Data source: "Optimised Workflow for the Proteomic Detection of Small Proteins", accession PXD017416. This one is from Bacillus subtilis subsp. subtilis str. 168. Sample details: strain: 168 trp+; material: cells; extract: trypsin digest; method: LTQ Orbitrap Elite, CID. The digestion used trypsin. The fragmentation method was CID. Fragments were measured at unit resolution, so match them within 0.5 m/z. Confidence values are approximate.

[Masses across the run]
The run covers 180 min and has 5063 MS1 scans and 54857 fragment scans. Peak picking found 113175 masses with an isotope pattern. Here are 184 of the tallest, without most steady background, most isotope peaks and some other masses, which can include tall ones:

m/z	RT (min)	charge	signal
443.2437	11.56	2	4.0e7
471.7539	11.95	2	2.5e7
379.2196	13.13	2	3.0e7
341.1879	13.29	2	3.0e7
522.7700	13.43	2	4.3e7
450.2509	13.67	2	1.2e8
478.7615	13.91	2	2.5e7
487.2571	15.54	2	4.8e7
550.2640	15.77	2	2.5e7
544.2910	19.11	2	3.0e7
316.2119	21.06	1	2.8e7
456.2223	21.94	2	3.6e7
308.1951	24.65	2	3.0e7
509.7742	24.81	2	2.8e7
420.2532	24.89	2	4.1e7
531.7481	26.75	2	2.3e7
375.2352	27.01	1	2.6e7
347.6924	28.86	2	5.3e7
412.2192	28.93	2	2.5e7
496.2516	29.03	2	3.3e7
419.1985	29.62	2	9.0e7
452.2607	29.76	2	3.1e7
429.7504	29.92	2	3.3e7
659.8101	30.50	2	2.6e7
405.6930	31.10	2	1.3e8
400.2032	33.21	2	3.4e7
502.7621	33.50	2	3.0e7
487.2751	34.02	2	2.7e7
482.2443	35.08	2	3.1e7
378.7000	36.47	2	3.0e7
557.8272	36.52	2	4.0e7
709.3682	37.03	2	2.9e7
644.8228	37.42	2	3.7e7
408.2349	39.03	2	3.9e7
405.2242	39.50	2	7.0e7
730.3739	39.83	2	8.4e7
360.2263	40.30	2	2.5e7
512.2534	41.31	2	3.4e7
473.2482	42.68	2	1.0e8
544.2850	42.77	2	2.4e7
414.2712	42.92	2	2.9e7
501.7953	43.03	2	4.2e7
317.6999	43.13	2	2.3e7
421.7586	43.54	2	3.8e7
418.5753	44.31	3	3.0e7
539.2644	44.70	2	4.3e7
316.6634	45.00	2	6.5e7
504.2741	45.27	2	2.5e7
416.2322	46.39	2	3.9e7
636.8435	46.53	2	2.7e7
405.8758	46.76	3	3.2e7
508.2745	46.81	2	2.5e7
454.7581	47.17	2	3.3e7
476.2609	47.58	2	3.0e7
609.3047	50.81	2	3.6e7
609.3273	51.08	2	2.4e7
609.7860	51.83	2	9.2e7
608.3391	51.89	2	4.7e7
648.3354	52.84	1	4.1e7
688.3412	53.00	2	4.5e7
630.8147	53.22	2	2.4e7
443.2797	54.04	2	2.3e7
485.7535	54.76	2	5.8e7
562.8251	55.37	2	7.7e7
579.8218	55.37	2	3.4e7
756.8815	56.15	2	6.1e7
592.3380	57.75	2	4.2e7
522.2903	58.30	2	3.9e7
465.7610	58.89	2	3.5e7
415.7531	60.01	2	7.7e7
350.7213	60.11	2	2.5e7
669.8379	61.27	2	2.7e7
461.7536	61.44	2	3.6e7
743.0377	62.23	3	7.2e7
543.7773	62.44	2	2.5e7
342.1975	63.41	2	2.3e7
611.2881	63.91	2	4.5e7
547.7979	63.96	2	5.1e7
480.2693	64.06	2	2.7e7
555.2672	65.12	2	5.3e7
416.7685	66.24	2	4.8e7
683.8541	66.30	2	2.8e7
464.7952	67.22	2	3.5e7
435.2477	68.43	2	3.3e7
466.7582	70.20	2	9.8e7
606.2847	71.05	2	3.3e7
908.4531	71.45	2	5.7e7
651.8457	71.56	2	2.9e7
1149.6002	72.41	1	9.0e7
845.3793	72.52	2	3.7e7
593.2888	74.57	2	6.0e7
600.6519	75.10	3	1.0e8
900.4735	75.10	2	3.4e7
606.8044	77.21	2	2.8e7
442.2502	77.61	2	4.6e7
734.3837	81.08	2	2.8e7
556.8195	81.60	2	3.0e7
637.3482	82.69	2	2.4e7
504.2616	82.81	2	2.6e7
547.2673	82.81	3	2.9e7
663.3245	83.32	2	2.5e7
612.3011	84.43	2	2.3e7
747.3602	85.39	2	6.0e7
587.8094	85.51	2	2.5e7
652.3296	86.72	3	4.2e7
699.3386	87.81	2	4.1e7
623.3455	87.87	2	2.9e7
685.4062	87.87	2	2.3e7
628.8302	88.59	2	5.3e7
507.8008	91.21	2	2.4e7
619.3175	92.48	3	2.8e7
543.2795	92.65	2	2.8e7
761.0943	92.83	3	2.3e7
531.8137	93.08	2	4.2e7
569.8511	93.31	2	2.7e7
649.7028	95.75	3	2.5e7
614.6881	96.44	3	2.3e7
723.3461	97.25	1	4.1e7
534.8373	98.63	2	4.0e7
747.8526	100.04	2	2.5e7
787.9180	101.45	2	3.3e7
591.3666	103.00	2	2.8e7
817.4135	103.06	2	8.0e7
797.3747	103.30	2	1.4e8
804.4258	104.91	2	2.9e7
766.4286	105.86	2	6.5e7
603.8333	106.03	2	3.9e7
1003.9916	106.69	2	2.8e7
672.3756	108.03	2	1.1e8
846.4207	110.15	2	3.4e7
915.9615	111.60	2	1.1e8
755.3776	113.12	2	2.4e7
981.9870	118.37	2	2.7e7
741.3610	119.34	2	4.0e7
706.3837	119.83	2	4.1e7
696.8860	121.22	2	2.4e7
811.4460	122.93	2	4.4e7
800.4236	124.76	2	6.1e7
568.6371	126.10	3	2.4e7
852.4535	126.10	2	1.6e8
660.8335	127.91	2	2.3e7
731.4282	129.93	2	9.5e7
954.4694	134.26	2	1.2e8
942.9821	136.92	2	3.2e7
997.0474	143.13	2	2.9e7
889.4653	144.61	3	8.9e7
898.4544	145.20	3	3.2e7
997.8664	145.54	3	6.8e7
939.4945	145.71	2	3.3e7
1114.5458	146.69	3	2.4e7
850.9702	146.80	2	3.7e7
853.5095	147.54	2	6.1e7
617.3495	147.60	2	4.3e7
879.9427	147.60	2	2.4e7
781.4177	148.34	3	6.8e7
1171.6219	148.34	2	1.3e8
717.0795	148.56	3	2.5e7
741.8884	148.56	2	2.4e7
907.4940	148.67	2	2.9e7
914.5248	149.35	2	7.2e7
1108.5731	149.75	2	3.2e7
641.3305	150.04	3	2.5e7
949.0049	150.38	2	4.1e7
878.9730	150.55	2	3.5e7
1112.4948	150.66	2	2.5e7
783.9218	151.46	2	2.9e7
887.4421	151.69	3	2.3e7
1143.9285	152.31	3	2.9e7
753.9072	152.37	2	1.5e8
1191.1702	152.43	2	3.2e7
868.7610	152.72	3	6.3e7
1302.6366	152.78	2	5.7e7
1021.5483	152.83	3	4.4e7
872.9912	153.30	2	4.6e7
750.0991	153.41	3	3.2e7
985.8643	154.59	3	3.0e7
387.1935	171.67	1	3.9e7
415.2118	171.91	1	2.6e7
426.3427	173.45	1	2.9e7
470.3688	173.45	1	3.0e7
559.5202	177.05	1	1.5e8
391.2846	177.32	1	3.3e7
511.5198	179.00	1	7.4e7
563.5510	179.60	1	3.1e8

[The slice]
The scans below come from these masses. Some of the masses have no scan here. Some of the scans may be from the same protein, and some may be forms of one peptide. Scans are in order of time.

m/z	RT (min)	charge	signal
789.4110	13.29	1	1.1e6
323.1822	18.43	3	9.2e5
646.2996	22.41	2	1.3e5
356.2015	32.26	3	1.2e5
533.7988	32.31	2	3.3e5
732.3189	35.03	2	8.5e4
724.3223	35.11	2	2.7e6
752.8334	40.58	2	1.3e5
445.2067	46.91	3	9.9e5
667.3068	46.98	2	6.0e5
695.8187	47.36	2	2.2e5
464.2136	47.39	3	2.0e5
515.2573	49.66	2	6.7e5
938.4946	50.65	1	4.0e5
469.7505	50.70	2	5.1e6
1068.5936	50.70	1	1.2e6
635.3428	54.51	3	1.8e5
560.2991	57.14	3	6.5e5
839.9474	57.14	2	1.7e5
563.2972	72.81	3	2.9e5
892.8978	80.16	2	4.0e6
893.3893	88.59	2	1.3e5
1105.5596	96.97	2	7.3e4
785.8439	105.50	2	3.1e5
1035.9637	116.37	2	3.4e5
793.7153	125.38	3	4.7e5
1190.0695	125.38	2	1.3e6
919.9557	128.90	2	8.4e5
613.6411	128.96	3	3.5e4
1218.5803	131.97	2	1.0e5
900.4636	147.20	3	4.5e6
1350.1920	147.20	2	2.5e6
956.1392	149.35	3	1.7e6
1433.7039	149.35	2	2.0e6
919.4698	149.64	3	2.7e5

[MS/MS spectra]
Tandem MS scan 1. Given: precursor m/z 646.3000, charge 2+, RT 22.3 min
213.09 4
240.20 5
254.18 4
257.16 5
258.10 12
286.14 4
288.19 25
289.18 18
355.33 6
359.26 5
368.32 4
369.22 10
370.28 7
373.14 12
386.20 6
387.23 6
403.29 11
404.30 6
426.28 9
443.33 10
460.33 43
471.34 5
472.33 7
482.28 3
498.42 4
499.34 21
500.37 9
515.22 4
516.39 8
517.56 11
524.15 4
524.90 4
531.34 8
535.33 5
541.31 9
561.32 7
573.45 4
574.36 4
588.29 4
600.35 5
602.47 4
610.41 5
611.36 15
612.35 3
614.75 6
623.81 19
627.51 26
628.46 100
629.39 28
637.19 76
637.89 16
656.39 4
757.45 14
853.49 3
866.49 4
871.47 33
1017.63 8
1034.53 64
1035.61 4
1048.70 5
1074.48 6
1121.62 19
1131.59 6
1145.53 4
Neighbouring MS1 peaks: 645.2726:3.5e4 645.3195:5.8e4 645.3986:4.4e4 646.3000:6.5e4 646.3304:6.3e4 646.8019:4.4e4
Fragment matches:
m/z 355.33: y3 +HAK
m/z 426.28: y4 +A
m/z 541.31: y5 +D
m/z 656.39: y6 +D
m/z 757.45: y7 +T
m/z 871.47: y8 +N
m/z 1034.53: y9 +Y
m/z 1121.62: y10 +S
m/z 561.32: y10 2+
m/z 258.10: b2 +[Carbamidomethyl]-LS
m/z 535.33: b4 +YN
m/z 866.49: b7 +TDD
m/z 1074.48: b9 +AH
m/z 1145.53: b10 +A
m/z 853.49: y8-H2O
m/z 240.20: b2-H2O
m/z 403.29: b3-H2O
m/z 637.19: p-H2O 2+
m/z 1035.61: y9 13C
Rank 1: [Carbamidomethyl]-LSYNTDDAHAK
Assignment confidence: 75%
Source protein: Oligopeptide-binding protein OppA (oppA, P24141), if the peptide is right

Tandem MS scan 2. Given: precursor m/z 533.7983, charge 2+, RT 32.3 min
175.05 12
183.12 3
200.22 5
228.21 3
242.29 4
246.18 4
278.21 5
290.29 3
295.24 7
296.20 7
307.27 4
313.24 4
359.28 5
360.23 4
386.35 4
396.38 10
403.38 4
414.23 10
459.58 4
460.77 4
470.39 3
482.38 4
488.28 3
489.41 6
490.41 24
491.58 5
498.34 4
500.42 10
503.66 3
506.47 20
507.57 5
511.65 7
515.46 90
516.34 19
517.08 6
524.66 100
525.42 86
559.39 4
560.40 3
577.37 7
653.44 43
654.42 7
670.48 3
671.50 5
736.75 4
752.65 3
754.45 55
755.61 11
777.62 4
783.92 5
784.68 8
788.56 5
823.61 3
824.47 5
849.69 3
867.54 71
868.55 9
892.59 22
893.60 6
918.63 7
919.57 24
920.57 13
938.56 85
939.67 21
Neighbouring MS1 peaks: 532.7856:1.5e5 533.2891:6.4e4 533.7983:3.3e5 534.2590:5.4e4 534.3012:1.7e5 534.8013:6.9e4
Fragment matches:
m/z 175.05: y1 +R
m/z 290.29: y2 +D
m/z 403.38: y3 +L
m/z 490.41: y4 +S
m/z 653.44: y5 +Y
m/z 754.45: y6 +T
m/z 867.54: y7 +L
m/z 938.56: y8 +A
m/z 200.22: b2 +KA
m/z 313.24: b3 +L
m/z 414.23: b4 +T
m/z 577.37: b5 +Y
m/z 777.62: b7 +SL
m/z 892.59: b8 +D
m/z 183.12: b2-NH3
m/z 295.24: b3-H2O
m/z 296.20: b3-NH3
m/z 396.38: b4-H2O
m/z 559.39: b5-H2O
m/z 524.66: p-H2O 2+
m/z 491.58: y4 13C
m/z 654.42: y5 13C
m/z 755.61: y6 13C
m/z 868.55: y7 13C
m/z 893.60: b8 13C
m/z 939.67: y8 13C
Rank 1: KALTYSLDR
Assignment confidence: 99%
Source protein: Oligopeptide-binding protein OppA (oppA, P24141)

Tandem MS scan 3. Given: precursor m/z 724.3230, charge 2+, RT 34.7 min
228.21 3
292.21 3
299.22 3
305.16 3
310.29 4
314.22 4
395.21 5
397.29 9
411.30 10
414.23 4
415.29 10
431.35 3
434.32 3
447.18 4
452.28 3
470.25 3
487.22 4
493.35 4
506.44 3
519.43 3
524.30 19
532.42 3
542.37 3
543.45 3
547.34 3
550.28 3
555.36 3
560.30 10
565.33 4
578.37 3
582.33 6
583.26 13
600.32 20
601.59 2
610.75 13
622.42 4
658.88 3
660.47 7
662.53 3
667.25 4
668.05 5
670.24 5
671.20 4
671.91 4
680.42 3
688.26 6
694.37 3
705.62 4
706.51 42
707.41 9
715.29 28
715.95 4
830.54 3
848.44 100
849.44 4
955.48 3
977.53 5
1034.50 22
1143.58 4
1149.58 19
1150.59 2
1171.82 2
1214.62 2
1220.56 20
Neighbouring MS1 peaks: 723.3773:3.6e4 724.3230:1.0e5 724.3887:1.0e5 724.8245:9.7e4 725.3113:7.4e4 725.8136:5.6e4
Fragment matches:
m/z 305.16: y3 +ASK
m/z 493.35: y5 +GM
m/z 622.42: y6 +E
m/z 848.44: y8 +PE
m/z 977.53: y9 +E
m/z 1034.50: y10 +G
m/z 1149.58: y11 +D
m/z 1220.56: y12 +A
m/z 610.75: y12 2+
m/z 228.21: b2 +IN
m/z 299.22: b3 +A
m/z 414.23: b4 +D
m/z 600.32: b6 +GE
m/z 955.48: b9 +PEE
m/z 1143.58: b11 +GM
m/z 1214.62: b12 +A
m/z 397.29: b4-NH3
m/z 582.33: b6-H2O
m/z 583.26: b6-NH3
m/z 680.42: b7-NH3
m/z 715.29: p-H2O 2+
m/z 849.44: y8 13C
m/z 1150.59: y11 13C
Rank 1: INADGEPEEGMASK
Assignment confidence: 99%
Source protein: Oligopeptide-binding protein OppA (oppA, P24141)

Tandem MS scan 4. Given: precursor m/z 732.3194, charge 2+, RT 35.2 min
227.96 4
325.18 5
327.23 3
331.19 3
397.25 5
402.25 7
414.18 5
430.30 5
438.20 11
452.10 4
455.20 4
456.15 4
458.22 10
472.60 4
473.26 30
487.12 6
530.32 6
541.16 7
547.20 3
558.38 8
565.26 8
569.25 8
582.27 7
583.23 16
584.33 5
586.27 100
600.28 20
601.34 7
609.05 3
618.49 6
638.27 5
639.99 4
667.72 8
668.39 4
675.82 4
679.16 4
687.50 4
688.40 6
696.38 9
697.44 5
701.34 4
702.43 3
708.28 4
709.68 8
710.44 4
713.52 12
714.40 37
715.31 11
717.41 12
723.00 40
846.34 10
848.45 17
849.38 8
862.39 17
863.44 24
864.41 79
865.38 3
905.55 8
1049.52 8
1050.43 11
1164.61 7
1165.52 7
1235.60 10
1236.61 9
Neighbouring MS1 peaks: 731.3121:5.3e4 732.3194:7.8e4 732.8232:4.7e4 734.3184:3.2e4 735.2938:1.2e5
Relative to scan 3, the neutral mass is about 15.99 Da heavier. Recurring here: that scan's b2, b4 and b6. Shifted by that mass: that scan's y6 to 638.27, y8 to 864.41, y10 to 1050.43, y11 to 1165.52.
Fragment matches:
m/z 452.10: y4
m/z 638.27: y6 +EG
m/z 864.41: y8 +PE
m/z 1050.43: y10 +GE
m/z 1165.52: y11 +D
m/z 675.82: y13 2+ +NA
m/z 227.96: b2 +IN
m/z 414.18: b4 +AD
m/z 600.28: b6 +GE
m/z 846.34: y8-H2O
m/z 397.25: b4-NH3
m/z 582.27: b6-H2O
m/z 583.23: b6-NH3 or y11 2+
m/z 723.00: p-H2O 2+
m/z 601.34: b6 13C
m/z 865.38: y8 13C
Rank 1: INADGEPEEGM[Oxidation]ASK
Assignment confidence: 99%
Source protein: Oligopeptide-binding protein OppA (oppA, P24141)

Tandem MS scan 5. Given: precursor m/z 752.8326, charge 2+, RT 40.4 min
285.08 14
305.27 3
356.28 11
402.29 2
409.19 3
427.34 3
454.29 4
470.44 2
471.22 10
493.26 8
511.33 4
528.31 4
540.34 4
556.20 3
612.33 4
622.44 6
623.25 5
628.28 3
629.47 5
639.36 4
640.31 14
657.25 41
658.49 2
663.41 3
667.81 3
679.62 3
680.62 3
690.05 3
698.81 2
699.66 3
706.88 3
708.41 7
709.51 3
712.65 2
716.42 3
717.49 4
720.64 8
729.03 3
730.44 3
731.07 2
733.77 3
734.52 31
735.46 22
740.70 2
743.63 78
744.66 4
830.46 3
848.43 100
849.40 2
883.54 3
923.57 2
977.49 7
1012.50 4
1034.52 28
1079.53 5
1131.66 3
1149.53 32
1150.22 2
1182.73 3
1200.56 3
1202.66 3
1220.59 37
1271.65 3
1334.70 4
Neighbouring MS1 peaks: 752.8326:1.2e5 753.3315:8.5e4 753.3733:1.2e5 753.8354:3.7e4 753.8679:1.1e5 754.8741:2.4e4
Relative to scan 3, the neutral mass is about 57.02 Da heavier. Recurring here: that scan's y3, y5, y6, y8, y9, y10, y11 and y12. Shifted by that mass: that scan's b2 to 285.08, b3 to 356.28, b4 to 471.22, b6 to 657.25, b9 to 1012.50.
Fragment matches:
m/z 305.27: y3 +ASK
m/z 493.26: y5 +GM
m/z 622.44: y6 +E
m/z 848.43: y8 +PE
m/z 977.49: y9 +E
m/z 1034.52: y10 +G
m/z 1149.53: y11 +D
m/z 1220.59: y12 +A
m/z 1334.70: y13 +N
m/z 667.81: y13 2+
m/z 285.08: b2 +[Carbamidomethyl]-IN
m/z 356.28: b3 +A
m/z 471.22: b4 +D
m/z 528.31: b5 +G
m/z 657.25: b6 +E
m/z 883.54: b8 +PE
m/z 1012.50: b9 +E
m/z 1200.56: b11 +GM
m/z 1271.65: b12 +A
m/z 830.46: y8-H2O
m/z 454.29: b4-NH3
m/z 511.33: b5-NH3
m/z 639.36: b6-H2O
m/z 640.31: b6-NH3
m/z 743.63: p-H2O 2+
m/z 849.40: y8 13C
Rank 1: [Carbamidomethyl]-INADGEPEEGMASK
Assignment confidence: 65%
Source protein: Oligopeptide-binding protein OppA (oppA, P24141), if the peptide is right

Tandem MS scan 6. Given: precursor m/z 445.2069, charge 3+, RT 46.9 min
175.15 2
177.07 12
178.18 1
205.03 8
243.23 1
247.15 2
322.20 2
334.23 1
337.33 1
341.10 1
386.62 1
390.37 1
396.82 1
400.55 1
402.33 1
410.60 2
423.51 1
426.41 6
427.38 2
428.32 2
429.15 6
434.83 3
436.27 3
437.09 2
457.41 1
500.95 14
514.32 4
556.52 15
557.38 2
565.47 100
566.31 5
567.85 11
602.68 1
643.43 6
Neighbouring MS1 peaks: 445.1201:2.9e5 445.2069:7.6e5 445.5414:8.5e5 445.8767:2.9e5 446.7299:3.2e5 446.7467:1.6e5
Fragment matches:
m/z 514.32: y4
m/z 643.43: y5 +E
m/z 500.95: y8 2+ +DNK
m/z 565.47: y9 2+ +E
m/z 426.41: y10 3+ +F
m/z 205.03: b2 +GF
m/z 556.52: y9-H2O 2+
m/z 177.07: a2
Rank 1: GFEDNKEGYFK
Assignment confidence: 99%
Source protein: Oligopeptide-binding protein OppA (oppA, P24141)

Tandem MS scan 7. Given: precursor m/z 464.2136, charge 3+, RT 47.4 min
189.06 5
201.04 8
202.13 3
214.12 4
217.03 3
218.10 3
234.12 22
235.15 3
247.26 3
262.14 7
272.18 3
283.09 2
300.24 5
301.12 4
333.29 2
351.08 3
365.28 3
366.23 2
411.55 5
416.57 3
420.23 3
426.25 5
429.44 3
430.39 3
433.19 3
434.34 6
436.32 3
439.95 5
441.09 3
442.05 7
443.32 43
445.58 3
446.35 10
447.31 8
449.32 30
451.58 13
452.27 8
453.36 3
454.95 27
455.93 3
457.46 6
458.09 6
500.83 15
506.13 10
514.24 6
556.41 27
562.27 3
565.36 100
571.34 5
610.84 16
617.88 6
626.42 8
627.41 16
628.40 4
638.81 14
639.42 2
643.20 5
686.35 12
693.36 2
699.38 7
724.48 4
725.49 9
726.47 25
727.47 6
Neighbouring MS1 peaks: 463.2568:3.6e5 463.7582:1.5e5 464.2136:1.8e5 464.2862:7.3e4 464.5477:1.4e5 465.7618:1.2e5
Compared with scan 6, the neutral mass is about 57.02 Da heavier. The peaks in common include that scan's y4, y8 2+ and y9 2+. Moved by the same mass: that scan's b2 to 262.14.
Fragment matches:
m/z 514.24: y4
m/z 443.32: y7 2+ +NKE
m/z 500.83: y8 2+ +D
m/z 565.36: y9 2+ +E
m/z 638.81: y10 2+ +F
m/z 262.14: b2 +[Carbamidomethyl]-GF
m/z 506.13: b4 +ED
m/z 556.41: y9-H2O 2+
m/z 234.12: a2
Rank 1: [Carbamidomethyl]-GFEDNKEGYFK
Assignment confidence: 85%
Source protein: Oligopeptide-binding protein OppA (oppA, P24141)

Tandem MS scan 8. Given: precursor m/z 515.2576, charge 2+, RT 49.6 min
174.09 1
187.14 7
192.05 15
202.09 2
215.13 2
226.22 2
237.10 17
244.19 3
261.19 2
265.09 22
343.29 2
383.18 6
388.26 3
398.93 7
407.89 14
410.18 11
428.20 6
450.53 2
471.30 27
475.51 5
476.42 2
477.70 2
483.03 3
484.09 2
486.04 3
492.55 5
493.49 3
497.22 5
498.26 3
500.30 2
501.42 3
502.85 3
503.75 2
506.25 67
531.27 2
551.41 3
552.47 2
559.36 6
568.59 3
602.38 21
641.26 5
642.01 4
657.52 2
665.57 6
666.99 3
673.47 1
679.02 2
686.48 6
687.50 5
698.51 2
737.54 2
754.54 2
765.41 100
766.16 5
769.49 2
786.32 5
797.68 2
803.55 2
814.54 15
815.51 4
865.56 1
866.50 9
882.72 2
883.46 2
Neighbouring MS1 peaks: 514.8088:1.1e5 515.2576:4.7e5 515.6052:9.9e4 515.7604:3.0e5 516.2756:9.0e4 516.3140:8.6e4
Fragment matches:
m/z 261.19: y2 +NK
m/z 471.30: y4 +PI
m/z 602.38: y5 +M
m/z 765.41: y6 +Y
m/z 383.18: y6 2+
m/z 866.50: y7 +T
m/z 265.09: b2 +YT
m/z 428.20: b3 +Y
m/z 559.36: b4 +M
m/z 769.49: b6 +PI
m/z 883.46: b7 +N
m/z 244.19: y2-NH3
m/z 410.18: b3-H2O
m/z 237.10: a2
m/z 506.25: p-H2O 2+
Rank 1: YTYMPINK
Assignment confidence: 99%
Source protein: a variant or close relative of Oligopeptide-binding protein OppA (oppA, P24141)

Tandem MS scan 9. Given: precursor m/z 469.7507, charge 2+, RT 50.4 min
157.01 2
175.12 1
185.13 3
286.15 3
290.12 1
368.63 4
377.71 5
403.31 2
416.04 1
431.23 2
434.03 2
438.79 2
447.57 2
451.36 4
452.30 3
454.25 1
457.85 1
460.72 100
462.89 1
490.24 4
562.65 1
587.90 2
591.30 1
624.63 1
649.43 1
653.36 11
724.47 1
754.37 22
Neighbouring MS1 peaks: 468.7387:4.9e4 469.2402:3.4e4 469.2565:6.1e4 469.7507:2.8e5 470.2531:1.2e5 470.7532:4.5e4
Compared with scan 2, the neutral mass is about 128.10 Da lighter. Shared peaks include that scan's y1, y2, y4, y5 and y6. Shifted by that mass: scan 2's b3 to 185.13 (b2 here), b4 to 286.15 (b3 here).
Fragment matches:
m/z 175.12: y1 +R
m/z 290.12: y2 +D
m/z 490.24: y4 +SL
m/z 653.36: y5 +Y
m/z 754.37: y6 +T
m/z 377.71: y6 2+
m/z 185.13: b2 +AL
m/z 286.15: b3 +T
m/z 431.23: b4-H2O
m/z 460.72: p-H2O 2+
Rank 1: ALTYSLDR
Assignment confidence: 99%
Source protein: Oligopeptide-binding protein OppA (oppA, P24141)

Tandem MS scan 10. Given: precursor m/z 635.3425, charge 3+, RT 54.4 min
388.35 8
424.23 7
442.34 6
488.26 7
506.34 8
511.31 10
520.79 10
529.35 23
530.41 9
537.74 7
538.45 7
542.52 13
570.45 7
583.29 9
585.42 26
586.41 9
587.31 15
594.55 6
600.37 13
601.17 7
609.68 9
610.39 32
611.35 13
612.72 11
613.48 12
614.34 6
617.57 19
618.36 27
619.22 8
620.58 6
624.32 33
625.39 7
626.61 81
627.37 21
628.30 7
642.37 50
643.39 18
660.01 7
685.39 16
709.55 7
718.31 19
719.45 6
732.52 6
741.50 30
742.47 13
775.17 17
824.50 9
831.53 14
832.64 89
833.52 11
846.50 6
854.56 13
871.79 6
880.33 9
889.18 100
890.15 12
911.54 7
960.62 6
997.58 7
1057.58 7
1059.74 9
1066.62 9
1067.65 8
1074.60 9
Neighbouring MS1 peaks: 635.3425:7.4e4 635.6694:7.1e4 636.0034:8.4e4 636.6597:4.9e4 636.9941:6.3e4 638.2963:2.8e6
Fragment matches:
m/z 388.35: y3 +LKK
m/z 618.36: y5 +TE
m/z 732.52: y6 +N
m/z 846.50: y7 +N
m/z 960.62: y8 +N
m/z 1074.60: y9 +N
m/z 537.74: y9 2+
m/z 594.55: y10 2+ +I
m/z 660.01: y11 2+ +M
m/z 709.55: y12 2+ +V
m/z 775.17: y13 2+ +M
m/z 600.37: y5-H2O
m/z 520.79: b9-H2O 2+
m/z 685.39: b12-H2O 2+
m/z 619.22: y5 13C
Rank 1: NIKMVMINNNNTELKK
Assignment confidence: 99%
Source protein: a variant or close relative of Oligopeptide-binding protein OppA (oppA, P24141)

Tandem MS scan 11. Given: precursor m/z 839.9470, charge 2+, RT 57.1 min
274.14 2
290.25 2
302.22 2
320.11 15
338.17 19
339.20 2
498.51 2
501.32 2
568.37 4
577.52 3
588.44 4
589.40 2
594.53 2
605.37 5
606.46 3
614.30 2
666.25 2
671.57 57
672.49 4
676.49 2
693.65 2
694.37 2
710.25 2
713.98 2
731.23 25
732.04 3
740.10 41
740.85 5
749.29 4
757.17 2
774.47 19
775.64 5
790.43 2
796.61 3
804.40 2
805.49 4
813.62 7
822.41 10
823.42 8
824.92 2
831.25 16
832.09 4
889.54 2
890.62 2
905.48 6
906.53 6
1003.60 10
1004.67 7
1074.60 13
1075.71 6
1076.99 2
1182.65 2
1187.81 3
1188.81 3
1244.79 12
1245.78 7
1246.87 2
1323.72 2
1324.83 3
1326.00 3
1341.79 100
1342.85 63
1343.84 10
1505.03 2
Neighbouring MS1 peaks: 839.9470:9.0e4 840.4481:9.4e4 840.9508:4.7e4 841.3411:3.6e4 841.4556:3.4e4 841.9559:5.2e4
Fragment matches:
m/z 501.32: y5
m/z 588.44: y6 +S
m/z 774.47: y8 +SV
m/z 889.54: y9 +D
m/z 1003.60: y10 +N
m/z 1074.60: y11 +A
m/z 1187.81: y12 +L
m/z 1244.79: y13 +G
m/z 1341.79: y14 +P
m/z 671.57: y14 2+
m/z 740.10: y15 2+ +H
m/z 796.61: y16 2+ +L
m/z 338.17: b3 +SLH
m/z 605.37: b6 +PGL
m/z 676.49: b7 +A
m/z 790.43: b8 +N
m/z 905.48: b9 +D
m/z 1323.72: y14-H2O
m/z 1324.83: y14-NH3
m/z 320.11: b3-H2O
m/z 577.52: a6
m/z 831.25: p-H2O 2+
m/z 589.40: y6 13C
m/z 775.64: y8 13C
m/z 1004.67: y10 13C
m/z 1075.71: y11 13C
m/z 1245.78: y13 13C
m/z 1326.00: y14-NH3 13C
m/z 1342.85: y14 13C
Rank 1: SLHPGLANDSVSGGVIR
Assignment confidence: 99%
Source protein: Oligopeptide-binding protein OppA (oppA, P24141)

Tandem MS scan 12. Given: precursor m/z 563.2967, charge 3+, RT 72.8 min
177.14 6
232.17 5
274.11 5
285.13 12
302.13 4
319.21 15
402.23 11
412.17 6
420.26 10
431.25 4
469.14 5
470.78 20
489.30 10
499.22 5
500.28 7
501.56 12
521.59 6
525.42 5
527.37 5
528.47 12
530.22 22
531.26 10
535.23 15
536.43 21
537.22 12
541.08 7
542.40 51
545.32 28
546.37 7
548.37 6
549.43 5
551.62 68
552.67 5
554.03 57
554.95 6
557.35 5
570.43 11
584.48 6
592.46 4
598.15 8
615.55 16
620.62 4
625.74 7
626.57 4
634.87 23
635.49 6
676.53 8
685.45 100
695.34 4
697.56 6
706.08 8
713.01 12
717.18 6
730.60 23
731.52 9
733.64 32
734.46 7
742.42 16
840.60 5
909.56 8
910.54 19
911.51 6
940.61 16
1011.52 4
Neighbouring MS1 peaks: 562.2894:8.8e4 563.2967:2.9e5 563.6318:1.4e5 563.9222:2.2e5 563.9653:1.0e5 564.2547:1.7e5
Fragment matches:
m/z 402.23: y3 +NIR
m/z 501.56: y4 +V
m/z 615.55: y5 +N
m/z 730.60: y6 +D
m/z 940.61: y8 +PL
m/z 535.23: y9 2+ +K
m/z 570.43: y10 2+ +A
m/z 685.45: y12 2+ +TE
m/z 742.42: y13 2+ +N
m/z 319.21: b2 +[Carbamidomethyl]-FN
m/z 420.26: b3 +T
m/z 733.64: y13-H2O 2+
m/z 528.47: b9-H2O 2+
m/z 177.14: a1
m/z 470.78: y8 2+ or b8-H2O 2+
m/z 634.87: y11 2+ or b11-H2O 2+
m/z 731.52: y6 13C
Rank 1: [Carbamidomethyl]-FNTEAKPLDNVNIR
Assignment confidence: 80%
Source protein: Oligopeptide-binding protein OppA (oppA, P24141), if the peptide is right

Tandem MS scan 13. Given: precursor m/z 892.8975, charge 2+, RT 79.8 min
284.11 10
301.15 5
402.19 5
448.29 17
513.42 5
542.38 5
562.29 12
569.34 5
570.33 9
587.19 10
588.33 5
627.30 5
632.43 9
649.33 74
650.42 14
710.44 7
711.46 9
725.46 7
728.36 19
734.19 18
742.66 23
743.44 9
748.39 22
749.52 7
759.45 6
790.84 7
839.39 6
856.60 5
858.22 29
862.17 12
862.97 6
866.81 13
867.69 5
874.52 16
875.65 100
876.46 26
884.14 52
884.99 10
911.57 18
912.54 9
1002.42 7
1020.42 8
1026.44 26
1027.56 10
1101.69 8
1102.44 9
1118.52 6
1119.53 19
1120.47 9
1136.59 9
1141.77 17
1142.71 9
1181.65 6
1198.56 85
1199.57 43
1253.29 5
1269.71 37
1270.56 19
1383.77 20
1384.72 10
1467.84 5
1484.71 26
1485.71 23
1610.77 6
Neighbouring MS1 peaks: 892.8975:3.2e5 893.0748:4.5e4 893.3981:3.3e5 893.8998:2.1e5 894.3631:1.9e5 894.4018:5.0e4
Fragment matches:
m/z 448.29: y4
m/z 562.29: y5 +N
m/z 649.33: y6 +S
m/z 748.39: y7 +V
m/z 911.57: y8 +Y
m/z 1026.44: y9 +D
m/z 1141.77: y10 +D
m/z 1198.56: y11 +G
m/z 1269.71: y12 +A
m/z 1383.77: y13 +N
m/z 1484.71: y14 +T
m/z 301.15: b2 +WN
m/z 402.19: b3 +T
m/z 587.19: b5 +NA
m/z 759.45: b7 +GD
m/z 874.52: b8 +D
m/z 1136.59: b10 +YV
m/z 632.43: y6-NH3
m/z 1181.65: y11-NH3
m/z 1467.84: y14-NH3
m/z 790.84: y15-H2O 2+
m/z 284.11: b2-NH3
m/z 569.34: b5-H2O
m/z 570.33: b5-NH3
m/z 627.30: b6-NH3
m/z 1020.42: b9-NH3
m/z 1118.52: b10-H2O
m/z 1119.53: b10-NH3
m/z 1610.77: a15
m/z 884.14: p-H2O 2+
m/z 588.33: b5 13C
m/z 650.42: y6 13C
m/z 749.52: y7 13C
m/z 912.54: y8 13C
m/z 1027.56: y9 13C
m/z 1120.47: b10-NH3 13C
m/z 1142.71: y10 13C
m/z 1199.57: y11 13C
m/z 1270.56: y12 13C
m/z 1384.72: y13 13C
m/z 1485.71: y14 13C
Rank 1: WNTNAGDDYVSNGPFK
Assignment confidence: 99%
Source protein: Oligopeptide-binding protein OppA (oppA, P24141)

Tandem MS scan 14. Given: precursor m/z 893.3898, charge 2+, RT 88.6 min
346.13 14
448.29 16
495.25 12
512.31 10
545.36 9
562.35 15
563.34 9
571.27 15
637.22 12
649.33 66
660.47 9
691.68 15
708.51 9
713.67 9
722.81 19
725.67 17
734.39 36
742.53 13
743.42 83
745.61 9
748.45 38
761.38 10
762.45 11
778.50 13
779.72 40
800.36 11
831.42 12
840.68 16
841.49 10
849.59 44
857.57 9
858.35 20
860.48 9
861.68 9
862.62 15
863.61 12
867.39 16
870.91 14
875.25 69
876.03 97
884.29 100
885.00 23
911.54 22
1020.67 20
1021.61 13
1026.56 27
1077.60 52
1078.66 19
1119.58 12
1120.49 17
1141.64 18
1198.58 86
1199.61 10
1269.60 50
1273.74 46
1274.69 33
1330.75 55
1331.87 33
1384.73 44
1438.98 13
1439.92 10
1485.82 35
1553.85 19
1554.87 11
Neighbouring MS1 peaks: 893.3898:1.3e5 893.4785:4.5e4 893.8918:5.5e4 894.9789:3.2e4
Against scan 13, the neutral mass is about 0.98 Da heavier. Recurring here: that scan's y5, y6, y7, y8, y9, y10, y11 and y12.
Fragment matches:
m/z 448.29: y4
m/z 562.35: y5 +N
m/z 649.33: y6 +S
m/z 748.45: y7 +V
m/z 911.54: y8 +Y
m/z 1026.56: y9 +D
m/z 1141.64: y10 +D
m/z 1198.58: y11 +G
m/z 1269.60: y12 +A
m/z 1384.73: y13 +N[Deamidated]
m/z 1485.82: y14 +T
m/z 743.42: y14 2+
m/z 800.36: y15 2+ +N
m/z 875.25: b8
m/z 545.36: y5-NH3
m/z 571.27: b5-NH3
m/z 858.35: b8-NH3
m/z 1119.58: b10-H2O
m/z 1120.49: b10-NH3
m/z 884.29: p-H2O 2+
m/z 1199.61: y11 13C
Rank 1: WNTN[Deamidated]AGDDYVSNGPFK
Assignment confidence: 95%
Source protein: Oligopeptide-binding protein OppA (oppA, P24141)

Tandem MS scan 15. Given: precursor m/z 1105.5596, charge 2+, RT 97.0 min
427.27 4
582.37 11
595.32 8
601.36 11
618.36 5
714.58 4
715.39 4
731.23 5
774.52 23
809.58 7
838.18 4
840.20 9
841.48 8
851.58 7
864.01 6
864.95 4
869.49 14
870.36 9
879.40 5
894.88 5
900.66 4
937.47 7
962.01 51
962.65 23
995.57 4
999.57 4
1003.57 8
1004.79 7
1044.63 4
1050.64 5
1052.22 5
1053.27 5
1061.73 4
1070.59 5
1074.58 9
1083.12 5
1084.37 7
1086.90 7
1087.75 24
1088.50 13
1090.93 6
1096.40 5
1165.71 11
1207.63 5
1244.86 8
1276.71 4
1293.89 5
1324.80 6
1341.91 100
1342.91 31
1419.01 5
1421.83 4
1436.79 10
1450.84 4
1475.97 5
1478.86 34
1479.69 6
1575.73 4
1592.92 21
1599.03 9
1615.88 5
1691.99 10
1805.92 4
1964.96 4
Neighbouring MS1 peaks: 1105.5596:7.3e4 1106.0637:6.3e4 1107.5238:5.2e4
Fragment matches:
m/z 774.52: y8
m/z 1003.57: y10 +ND
m/z 1074.58: y11 +A
m/z 1244.86: y13 +GL
m/z 1341.91: y14 +P
m/z 1478.86: y15 +H
m/z 840.20: y17 2+ +SL
m/z 869.49: b7
m/z 1207.63: b11
m/z 1436.79: b13 +ND
m/z 427.27: y4-NH3
m/z 1324.80: y14-NH3
m/z 601.36: b5-H2O
m/z 851.58: b7-H2O
m/z 1691.99: b16-H2O
m/z 1805.92: b18-H2O
m/z 841.48: a7
m/z 995.57: a9
m/z 962.01: y19 2+ or b19 2+
m/z 870.36: b7 13C
m/z 1342.91: y14 13C
m/z 1479.69: y15 13C
Rank 1: [Carbamidomethyl]-TEPFSLHPGLANDSVSGGVIR
Assignment confidence: 35%
Source protein: Oligopeptide-binding protein OppA (oppA, P24141), if the peptide is right

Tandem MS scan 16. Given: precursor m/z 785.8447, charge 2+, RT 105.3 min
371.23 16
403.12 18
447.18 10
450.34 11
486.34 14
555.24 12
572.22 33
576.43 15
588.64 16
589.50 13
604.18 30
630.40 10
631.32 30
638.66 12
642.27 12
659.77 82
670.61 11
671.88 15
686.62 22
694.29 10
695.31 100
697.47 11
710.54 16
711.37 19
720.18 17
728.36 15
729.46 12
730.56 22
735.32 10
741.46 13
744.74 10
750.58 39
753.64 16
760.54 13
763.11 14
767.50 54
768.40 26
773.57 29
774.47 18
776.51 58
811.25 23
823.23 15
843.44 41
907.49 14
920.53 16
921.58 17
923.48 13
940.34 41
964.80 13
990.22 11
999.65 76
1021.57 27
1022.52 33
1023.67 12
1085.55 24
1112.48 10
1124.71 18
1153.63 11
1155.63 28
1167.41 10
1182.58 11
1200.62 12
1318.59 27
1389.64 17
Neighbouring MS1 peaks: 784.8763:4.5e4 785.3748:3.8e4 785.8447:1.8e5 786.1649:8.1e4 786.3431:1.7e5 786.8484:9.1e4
Fragment matches:
m/z 631.32: y5
m/z 760.54: y6 +E
m/z 1085.55: y9 +PNN
m/z 1200.62: y10 +D
m/z 371.23: b3 +WAL
m/z 486.34: b4 +D
m/z 697.47: b6 +PN
m/z 811.25: b7 +N
m/z 940.34: b8 +E
m/z 1155.63: b10 +SQ
m/z 1318.59: b11 +Y
m/z 1389.64: b12 +A
m/z 923.48: b8-NH3
m/z 555.24: a5
m/z 776.51: p-H2O 2+
Rank 1: WALDPNNESQYAY
Assignment confidence: 99%
Source protein: Oligopeptide-binding protein OppA (oppA, P24141)

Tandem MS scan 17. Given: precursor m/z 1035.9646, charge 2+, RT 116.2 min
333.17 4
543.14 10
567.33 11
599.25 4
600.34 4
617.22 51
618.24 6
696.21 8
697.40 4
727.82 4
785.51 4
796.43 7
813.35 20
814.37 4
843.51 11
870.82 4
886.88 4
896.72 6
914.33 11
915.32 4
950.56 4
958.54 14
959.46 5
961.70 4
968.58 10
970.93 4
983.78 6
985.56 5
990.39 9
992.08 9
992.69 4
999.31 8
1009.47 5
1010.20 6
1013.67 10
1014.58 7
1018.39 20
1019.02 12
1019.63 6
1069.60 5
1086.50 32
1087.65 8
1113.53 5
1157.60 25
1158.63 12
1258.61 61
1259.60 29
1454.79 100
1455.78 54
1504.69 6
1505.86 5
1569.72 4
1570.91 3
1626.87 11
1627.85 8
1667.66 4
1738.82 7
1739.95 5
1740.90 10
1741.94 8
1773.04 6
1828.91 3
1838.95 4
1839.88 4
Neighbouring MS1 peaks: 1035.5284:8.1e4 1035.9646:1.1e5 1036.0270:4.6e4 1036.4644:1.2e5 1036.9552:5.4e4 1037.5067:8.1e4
Fragment matches:
m/z 333.17: y2 +WK
m/z 567.33: y4 +YA
m/z 843.51: y6 +FE
m/z 958.54: y7 +D
m/z 1086.50: y8 +Q
m/z 1157.60: y9 +A
m/z 1258.61: y10 +T
m/z 1454.79: y12 +PV
m/z 727.82: y12 2+
m/z 1569.72: y13 +D
m/z 1626.87: y14 +G
m/z 1740.90: y15 +N
m/z 617.22: b5
m/z 813.35: b7 +PV
m/z 914.33: b8 +T
m/z 985.56: b9 +A
m/z 1113.53: b10 +Q
m/z 1504.69: b13 +DFE
m/z 1667.66: b14 +Y
m/z 1738.82: b15 +A
m/z 1069.60: y8-NH3
m/z 599.25: b5-H2O
m/z 600.34: b5-NH3
m/z 796.43: b7-NH3
m/z 968.58: b9-NH3
m/z 696.21: b6-H2O or y5
m/z 618.24: b5 13C
m/z 814.37: b7 13C
m/z 915.32: b8 13C
m/z 959.46: y7 13C
m/z 1087.65: y8 13C
m/z 1158.63: y9 13C
m/z 1259.60: y10 13C
m/z 1455.78: y12 13C
m/z 1505.86: b13 13C
m/z 1570.91: y13 13C
m/z 1627.85: y14 13C
m/z 1739.95: b15 13C
m/z 1741.94: y15 13C
Rank 1: [Carbamidomethyl]-WSNGDPVTAQDFEYAWK
Assignment confidence: 70%
Source protein: Oligopeptide-binding protein OppA (oppA, P24141), if the peptide is right

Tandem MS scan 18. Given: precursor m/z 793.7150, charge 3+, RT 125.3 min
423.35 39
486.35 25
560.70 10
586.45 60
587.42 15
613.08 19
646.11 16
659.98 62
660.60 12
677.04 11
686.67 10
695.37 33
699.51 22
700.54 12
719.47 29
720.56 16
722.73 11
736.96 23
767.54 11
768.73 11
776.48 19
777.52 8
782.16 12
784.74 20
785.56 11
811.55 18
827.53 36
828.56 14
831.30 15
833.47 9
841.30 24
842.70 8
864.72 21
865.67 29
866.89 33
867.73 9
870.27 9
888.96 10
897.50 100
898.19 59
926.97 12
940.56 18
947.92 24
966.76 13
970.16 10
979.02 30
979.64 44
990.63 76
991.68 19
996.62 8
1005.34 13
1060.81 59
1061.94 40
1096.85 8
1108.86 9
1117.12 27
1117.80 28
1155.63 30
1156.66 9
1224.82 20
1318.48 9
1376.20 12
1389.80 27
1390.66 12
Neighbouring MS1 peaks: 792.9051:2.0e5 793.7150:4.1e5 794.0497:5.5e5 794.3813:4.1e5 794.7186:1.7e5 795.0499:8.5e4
Against scan 16, the neutral mass is about 808.45 Da heavier. Recurring here: scan 16's b4, b7, b8, b10 and b12.
Fragment matches:
m/z 423.35: y3 +YIK
m/z 586.45: y4 +Y
m/z 699.51: y5 +L
m/z 827.53: y6 +Q
m/z 990.63: y7 +Y
m/z 1224.82: y9 +YA
m/z 613.08: y9 2+
m/z 677.04: y10 2+ +Q
m/z 1005.34: y16 2+
m/z 486.35: b4
m/z 811.55: b7 +PNN
m/z 940.56: b8 +E
m/z 1155.63: b10 +SQ
m/z 659.98: b11 2+ +Y
m/z 1389.80: b12 +A
m/z 695.37: b12 2+
m/z 897.50: b15 2+ +YQL
m/z 979.02: b16 2+ +Y
m/z 1060.81: b17 2+ +Y
m/z 1117.12: b18 2+ +I
m/z 970.16: b16-H2O 2+
m/z 587.42: y4 13C
m/z 700.54: y5 13C
m/z 828.56: y6 13C
m/z 991.68: y7 13C
m/z 1156.66: b10 13C
m/z 1390.66: b12 13C
Rank 1: WALDPNNESQYAYQLYYIK
Assignment confidence: 99%
Source protein: Oligopeptide-binding protein OppA (oppA, P24141)

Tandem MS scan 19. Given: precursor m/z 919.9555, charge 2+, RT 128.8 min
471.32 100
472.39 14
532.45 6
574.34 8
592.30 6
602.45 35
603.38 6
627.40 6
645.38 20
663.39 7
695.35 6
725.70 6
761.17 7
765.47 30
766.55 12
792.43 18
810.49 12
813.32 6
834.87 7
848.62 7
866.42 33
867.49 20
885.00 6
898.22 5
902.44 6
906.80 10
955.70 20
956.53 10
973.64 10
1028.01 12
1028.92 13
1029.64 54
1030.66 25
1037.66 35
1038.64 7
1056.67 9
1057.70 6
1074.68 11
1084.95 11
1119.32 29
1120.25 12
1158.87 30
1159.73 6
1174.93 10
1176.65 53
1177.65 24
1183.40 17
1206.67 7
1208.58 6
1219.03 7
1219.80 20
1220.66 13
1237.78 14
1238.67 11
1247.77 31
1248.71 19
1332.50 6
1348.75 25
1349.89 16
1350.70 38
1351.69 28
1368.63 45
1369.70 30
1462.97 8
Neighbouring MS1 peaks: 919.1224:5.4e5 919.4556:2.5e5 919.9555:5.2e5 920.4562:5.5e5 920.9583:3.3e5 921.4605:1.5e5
Compared with scan 8, this peptide measures about 809.40 Da heavier. Shared peaks include scan 8's y4, y5, y6 and y7. Moved by the same mass: that scan's b2 to 1074.68 (b9 here), b3 to 1237.78 (b10 here), b4 to 1368.63 (b11 here).
Fragment matches:
m/z 471.32: y4
m/z 602.45: y5 +M
m/z 765.47: y6 +Y
m/z 866.42: y7 +T
m/z 1029.64: y8 +Y
m/z 1176.65: y9 +F
m/z 1247.77: y10 +A
m/z 1348.75: y11 +T
m/z 592.30: b5
m/z 663.39: b6 +A
m/z 810.49: b7 +F
m/z 973.64: b8 +Y
m/z 1074.68: b9 +T
m/z 1237.78: b10 +Y
m/z 1368.63: b11 +M
m/z 848.62: y7-H2O
m/z 574.34: b5-H2O
m/z 645.38: b6-H2O
m/z 792.43: b7-H2O
m/z 1056.67: b9-H2O
m/z 1350.70: b11-H2O
m/z 472.39: y4 13C
m/z 603.38: y5 13C
m/z 766.55: y6 13C
m/z 867.49: y7 13C
m/z 1030.66: y8 13C
m/z 1057.70: b9-H2O 13C
m/z 1177.65: y9 13C
m/z 1238.67: b10 13C
m/z 1248.71: y10 13C
m/z 1349.89: y11 13C
m/z 1351.69: b11-H2O 13C
m/z 1369.70: b11 13C
Rank 1: FTELTAFYTYMPINK
Assignment confidence: 99%
Source protein: a variant or close relative of Oligopeptide-binding protein OppA (oppA, P24141)

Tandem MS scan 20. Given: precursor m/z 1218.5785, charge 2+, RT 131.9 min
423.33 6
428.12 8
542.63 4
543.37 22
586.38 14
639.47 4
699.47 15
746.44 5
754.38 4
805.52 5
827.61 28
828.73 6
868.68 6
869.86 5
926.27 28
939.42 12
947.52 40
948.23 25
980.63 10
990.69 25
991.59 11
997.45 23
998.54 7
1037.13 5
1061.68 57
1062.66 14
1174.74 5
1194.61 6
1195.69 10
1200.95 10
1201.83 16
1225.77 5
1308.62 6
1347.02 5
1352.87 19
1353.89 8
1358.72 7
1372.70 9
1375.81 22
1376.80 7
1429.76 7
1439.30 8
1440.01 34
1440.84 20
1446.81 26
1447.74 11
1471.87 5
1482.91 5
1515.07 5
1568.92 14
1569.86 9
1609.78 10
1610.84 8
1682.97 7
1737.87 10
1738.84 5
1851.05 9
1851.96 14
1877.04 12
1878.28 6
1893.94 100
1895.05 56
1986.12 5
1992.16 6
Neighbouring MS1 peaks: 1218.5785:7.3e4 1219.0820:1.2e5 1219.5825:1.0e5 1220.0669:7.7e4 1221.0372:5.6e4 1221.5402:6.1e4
Relative to scan 18, this peptide measures about 57.02 Da heavier. Recurring here: scan 18's y3, y4, y5, y6 and y7. Moved by the same mass: that scan's b4 to 543.37, b7 to 868.68, b8 to 997.45, b12 to 1446.81.
Fragment matches:
m/z 423.33: y3 +YIK
m/z 586.38: y4 +Y
m/z 699.47: y5 +L
m/z 827.61: y6 +Q
m/z 990.69: y7 +Y
m/z 1061.68: y8 +A
m/z 1352.87: y10 +QY
m/z 1440.01: y11 +S
m/z 1568.92: y12 +E
m/z 1682.97: y13 +N
m/z 1893.94: y15 +PN
m/z 947.52: y15 2+
m/z 543.37: b4
m/z 754.38: b6 +PN
m/z 868.68: b7 +N
m/z 997.45: b8 +E
m/z 1375.81: b11 +SQY
m/z 1446.81: b12 +A
m/z 1609.78: b13 +Y
m/z 1737.87: b14 +Q
m/z 1851.05: b15 +L
m/z 1877.04: y15-NH3
m/z 1992.16: y16-NH3
m/z 980.63: b8-NH3
m/z 1194.61: b10-H2O
m/z 1195.69: b10-NH3
m/z 1358.72: b11-NH3
m/z 1429.76: b12-NH3
m/z 1986.12: a16
m/z 828.73: y6 13C
m/z 991.59: y7 13C
m/z 998.54: b8 13C
m/z 1062.66: y8 13C
m/z 1353.89: y10 13C
m/z 1376.80: b11 13C
m/z 1440.84: y11 13C
m/z 1447.74: b12 13C
m/z 1569.86: y12 13C
m/z 1610.84: b13 13C
m/z 1738.84: b14 13C
m/z 1895.05: y15 13C
Rank 1: [Carbamidomethyl]-WALDPNNESQYAYQLYYIK
Assignment confidence: 70%
Source protein: Oligopeptide-binding protein OppA (oppA, P24141), if the peptide is right

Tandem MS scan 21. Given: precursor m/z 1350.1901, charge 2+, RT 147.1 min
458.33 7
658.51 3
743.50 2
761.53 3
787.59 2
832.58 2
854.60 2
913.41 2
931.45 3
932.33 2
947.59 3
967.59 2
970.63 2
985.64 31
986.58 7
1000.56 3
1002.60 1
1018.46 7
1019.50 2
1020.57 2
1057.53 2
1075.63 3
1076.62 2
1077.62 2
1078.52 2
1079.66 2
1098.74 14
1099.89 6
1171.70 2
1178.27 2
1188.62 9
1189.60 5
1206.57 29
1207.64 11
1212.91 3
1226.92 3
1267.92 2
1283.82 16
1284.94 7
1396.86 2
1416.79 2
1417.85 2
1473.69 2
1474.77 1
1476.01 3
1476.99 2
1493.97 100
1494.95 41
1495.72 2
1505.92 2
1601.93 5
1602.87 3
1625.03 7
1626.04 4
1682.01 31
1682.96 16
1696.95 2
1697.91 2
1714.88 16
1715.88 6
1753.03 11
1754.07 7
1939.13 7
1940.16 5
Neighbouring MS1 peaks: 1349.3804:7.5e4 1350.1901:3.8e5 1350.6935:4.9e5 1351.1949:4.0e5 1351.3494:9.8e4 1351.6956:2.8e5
Fragment matches:
m/z 458.33: y4
m/z 658.51: y6 +SL
m/z 787.59: y7 +E
m/z 985.64: y9 +PT
m/z 1098.74: y10 +L
m/z 1226.92: y11 +Q
m/z 1283.82: y12 +G
m/z 1493.97: y14 +PL
m/z 1625.03: y15 +M
m/z 1682.01: y16 +G
m/z 1753.03: y17 +A
m/z 1939.13: y18 +W
m/z 1212.91: y23 2+
m/z 761.53: b7
m/z 947.59: b8 +W
m/z 1018.46: b9 +A
m/z 1075.63: b10 +G
m/z 1206.57: b11 +M
m/z 1416.79: b13 +PL
m/z 1601.93: b15 +GQ
m/z 1714.88: b16 +L
m/z 1476.01: y14-H2O
m/z 743.50: b7-H2O
m/z 1000.56: b9-H2O
m/z 1057.53: b10-H2O
m/z 1188.62: b11-H2O
m/z 1696.95: b16-H2O
m/z 1697.91: b16-NH3
m/z 986.58: y9 13C
m/z 1019.50: b9 13C
m/z 1076.62: b10 13C
m/z 1099.89: y10 13C
m/z 1207.64: b11 13C
m/z 1284.94: y12 13C
m/z 1417.85: b13 13C
m/z 1494.95: y14 13C
m/z 1602.87: b15 13C
m/z 1626.04: y15 13C
m/z 1682.96: y16 13C
m/z 1715.88: b16 13C
m/z 1754.07: y17 13C
m/z 1940.16: y18 13C
Rank 1: FQAGELDWAGMPLGQLPTESLPTLK
Assignment confidence: 99%
Source protein: Oligopeptide-binding protein OppA (oppA, P24141)

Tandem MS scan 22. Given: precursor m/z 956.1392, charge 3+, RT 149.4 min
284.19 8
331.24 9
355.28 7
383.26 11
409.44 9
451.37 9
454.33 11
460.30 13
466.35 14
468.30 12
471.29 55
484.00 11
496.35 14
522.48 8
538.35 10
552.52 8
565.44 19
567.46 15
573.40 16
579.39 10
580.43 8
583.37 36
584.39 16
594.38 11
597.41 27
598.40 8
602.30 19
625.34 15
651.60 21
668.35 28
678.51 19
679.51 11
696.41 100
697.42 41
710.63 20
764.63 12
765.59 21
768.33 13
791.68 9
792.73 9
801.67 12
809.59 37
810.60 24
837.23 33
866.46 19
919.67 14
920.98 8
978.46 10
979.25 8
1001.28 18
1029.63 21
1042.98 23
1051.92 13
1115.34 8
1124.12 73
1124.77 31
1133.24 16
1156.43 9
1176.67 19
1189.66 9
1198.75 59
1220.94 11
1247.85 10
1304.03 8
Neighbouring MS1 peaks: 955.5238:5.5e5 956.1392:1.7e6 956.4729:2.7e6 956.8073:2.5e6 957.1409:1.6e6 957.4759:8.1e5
Compared with scan 19, this peptide measures about 1027.50 Da heavier. Recurring here: scan 19's y4, y5, y6, y7, y8 and y9.
Fragment matches:
m/z 471.29: y4
m/z 602.30: y5 +M
m/z 765.59: y6 +Y
m/z 383.26: y6 2+
m/z 866.46: y7 +T
m/z 1029.63: y8 +Y
m/z 1176.67: y9 +F
m/z 768.33: b7
m/z 919.67: b16 2+
m/z 1001.28: b17 2+ +Y
m/z 1051.92: b18 2+ +T
m/z 1133.24: b19 2+ +Y
m/z 1198.75: b20 2+ +M
m/z 1304.03: b22 2+ +PI
m/z 454.33: y4-NH3
m/z 552.52: b5-H2O
m/z 801.67: b14-H2O 2+
m/z 837.23: b15-H2O 2+
m/z 1124.12: b19-H2O 2+
m/z 1189.66: b20-H2O 2+
Rank 1: VELNNPTPYFTELTAFYTYMPINK
Assignment confidence: 90%
Source protein: a variant or close relative of Oligopeptide-binding protein OppA (oppA, P24141)

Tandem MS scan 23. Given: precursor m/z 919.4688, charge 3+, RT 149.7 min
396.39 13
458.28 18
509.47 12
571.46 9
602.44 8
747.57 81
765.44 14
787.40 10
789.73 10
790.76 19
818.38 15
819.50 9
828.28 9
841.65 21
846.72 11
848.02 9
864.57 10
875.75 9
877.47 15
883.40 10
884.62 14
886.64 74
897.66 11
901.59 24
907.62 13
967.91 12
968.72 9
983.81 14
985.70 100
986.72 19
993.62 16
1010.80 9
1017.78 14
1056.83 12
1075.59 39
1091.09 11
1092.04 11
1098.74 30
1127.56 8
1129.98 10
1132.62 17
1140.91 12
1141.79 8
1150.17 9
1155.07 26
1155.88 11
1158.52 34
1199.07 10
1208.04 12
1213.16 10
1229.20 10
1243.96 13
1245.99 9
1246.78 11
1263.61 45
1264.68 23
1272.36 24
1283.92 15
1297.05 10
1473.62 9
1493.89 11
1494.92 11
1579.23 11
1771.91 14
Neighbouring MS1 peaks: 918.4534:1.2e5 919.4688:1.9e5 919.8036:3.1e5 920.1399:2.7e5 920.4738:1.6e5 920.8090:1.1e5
Fragment matches:
m/z 458.28: y4
m/z 571.46: y5 +L
m/z 985.70: y9
m/z 1098.74: y10 +L
m/z 1283.92: y12 +GQ
m/z 1493.89: y14 +PL
m/z 747.57: y14 2+
m/z 841.65: y16 2+ +GM
m/z 818.38: b7
m/z 1075.59: b9 +WA
m/z 1132.62: b10 +G
m/z 1263.61: b11 +M
m/z 1771.91: b16
m/z 886.64: b16 2+
m/z 1150.17: b21 2+
m/z 877.47: b16-H2O 2+ or y17 2+
m/z 819.50: b7 13C
m/z 986.72: y9 13C
m/z 1264.68: b11 13C
m/z 1494.92: y14 13C
Rank 1: [Carbamidomethyl]-FQAGELDWAGMPLGQLPTESLPTLK
Assignment confidence: 35%
Source protein: Oligopeptide-binding protein OppA (oppA, P24141), if the peptide is right

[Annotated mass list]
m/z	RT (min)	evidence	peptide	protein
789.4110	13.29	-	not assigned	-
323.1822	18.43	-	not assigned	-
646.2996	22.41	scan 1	[Carbamidomethyl]-LSYNTDDAHAK (uncertain)	oppA, if the peptide is right
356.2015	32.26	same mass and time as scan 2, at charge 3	KALTYSLDR	oppA
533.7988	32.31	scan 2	KALTYSLDR	oppA
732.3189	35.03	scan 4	INADGEPEEGM[Oxidation]ASK	oppA
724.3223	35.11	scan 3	INADGEPEEGMASK	oppA
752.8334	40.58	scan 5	[Carbamidomethyl]-INADGEPEEGMASK (uncertain)	oppA, if the peptide is right
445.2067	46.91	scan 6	GFEDNKEGYFK	oppA
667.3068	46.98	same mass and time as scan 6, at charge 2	GFEDNKEGYFK	oppA
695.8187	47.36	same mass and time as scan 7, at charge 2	[Carbamidomethyl]-GFEDNKEGYFK	oppA
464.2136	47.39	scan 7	[Carbamidomethyl]-GFEDNKEGYFK	oppA
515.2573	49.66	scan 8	YTYMPINK	a variant or close relative of oppA
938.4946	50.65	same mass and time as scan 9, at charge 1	ALTYSLDR	oppA
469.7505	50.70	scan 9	ALTYSLDR	oppA
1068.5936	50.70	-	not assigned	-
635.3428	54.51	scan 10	NIKMVMINNNNTELKK	a variant or close relative of oppA
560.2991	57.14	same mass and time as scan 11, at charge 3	SLHPGLANDSVSGGVIR	oppA
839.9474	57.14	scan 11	SLHPGLANDSVSGGVIR	oppA
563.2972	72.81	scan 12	[Carbamidomethyl]-FNTEAKPLDNVNIR (uncertain)	oppA, if the peptide is right
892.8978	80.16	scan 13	WNTNAGDDYVSNGPFK	oppA
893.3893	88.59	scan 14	WNTN[Deamidated]AGDDYVSNGPFK	oppA
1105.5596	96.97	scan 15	[Carbamidomethyl]-TEPFSLHPGLANDSVSGGVIR (only a guess)	oppA, if the peptide is right
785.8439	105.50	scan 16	WALDPNNESQYAY	oppA
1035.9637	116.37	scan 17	[Carbamidomethyl]-WSNGDPVTAQDFEYAWK (uncertain)	oppA, if the peptide is right
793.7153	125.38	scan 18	WALDPNNESQYAYQLYYIK	oppA
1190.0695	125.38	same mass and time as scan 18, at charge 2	WALDPNNESQYAYQLYYIK	oppA
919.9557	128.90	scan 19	FTELTAFYTYMPINK	a variant or close relative of oppA
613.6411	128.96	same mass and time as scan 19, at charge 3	FTELTAFYTYMPINK	a variant or close relative of oppA
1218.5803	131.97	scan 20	[Carbamidomethyl]-WALDPNNESQYAYQLYYIK (uncertain)	oppA, if the peptide is right
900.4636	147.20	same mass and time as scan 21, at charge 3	FQAGELDWAGMPLGQLPTESLPTLK	oppA
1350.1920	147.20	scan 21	FQAGELDWAGMPLGQLPTESLPTLK	oppA
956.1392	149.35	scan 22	VELNNPTPYFTELTAFYTYMPINK	a variant or close relative of oppA
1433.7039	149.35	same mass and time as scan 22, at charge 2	VELNNPTPYFTELTAFYTYMPINK	a variant or close relative of oppA
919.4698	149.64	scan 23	[Carbamidomethyl]-FQAGELDWAGMPLGQLPTESLPTLK (only a guess)	oppA, if the peptide is right

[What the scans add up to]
- Scans 2, 3, 4, 6, 7, 8, 9, 10, 11, 13, 14, 16, 18, 19, 21 and 22: 13 peptides of Oligopeptide-binding protein OppA (oppA, P24141) or of its close relatives. Scans 1, 5, 12, 15, 17, 20 and 23 may belong here too.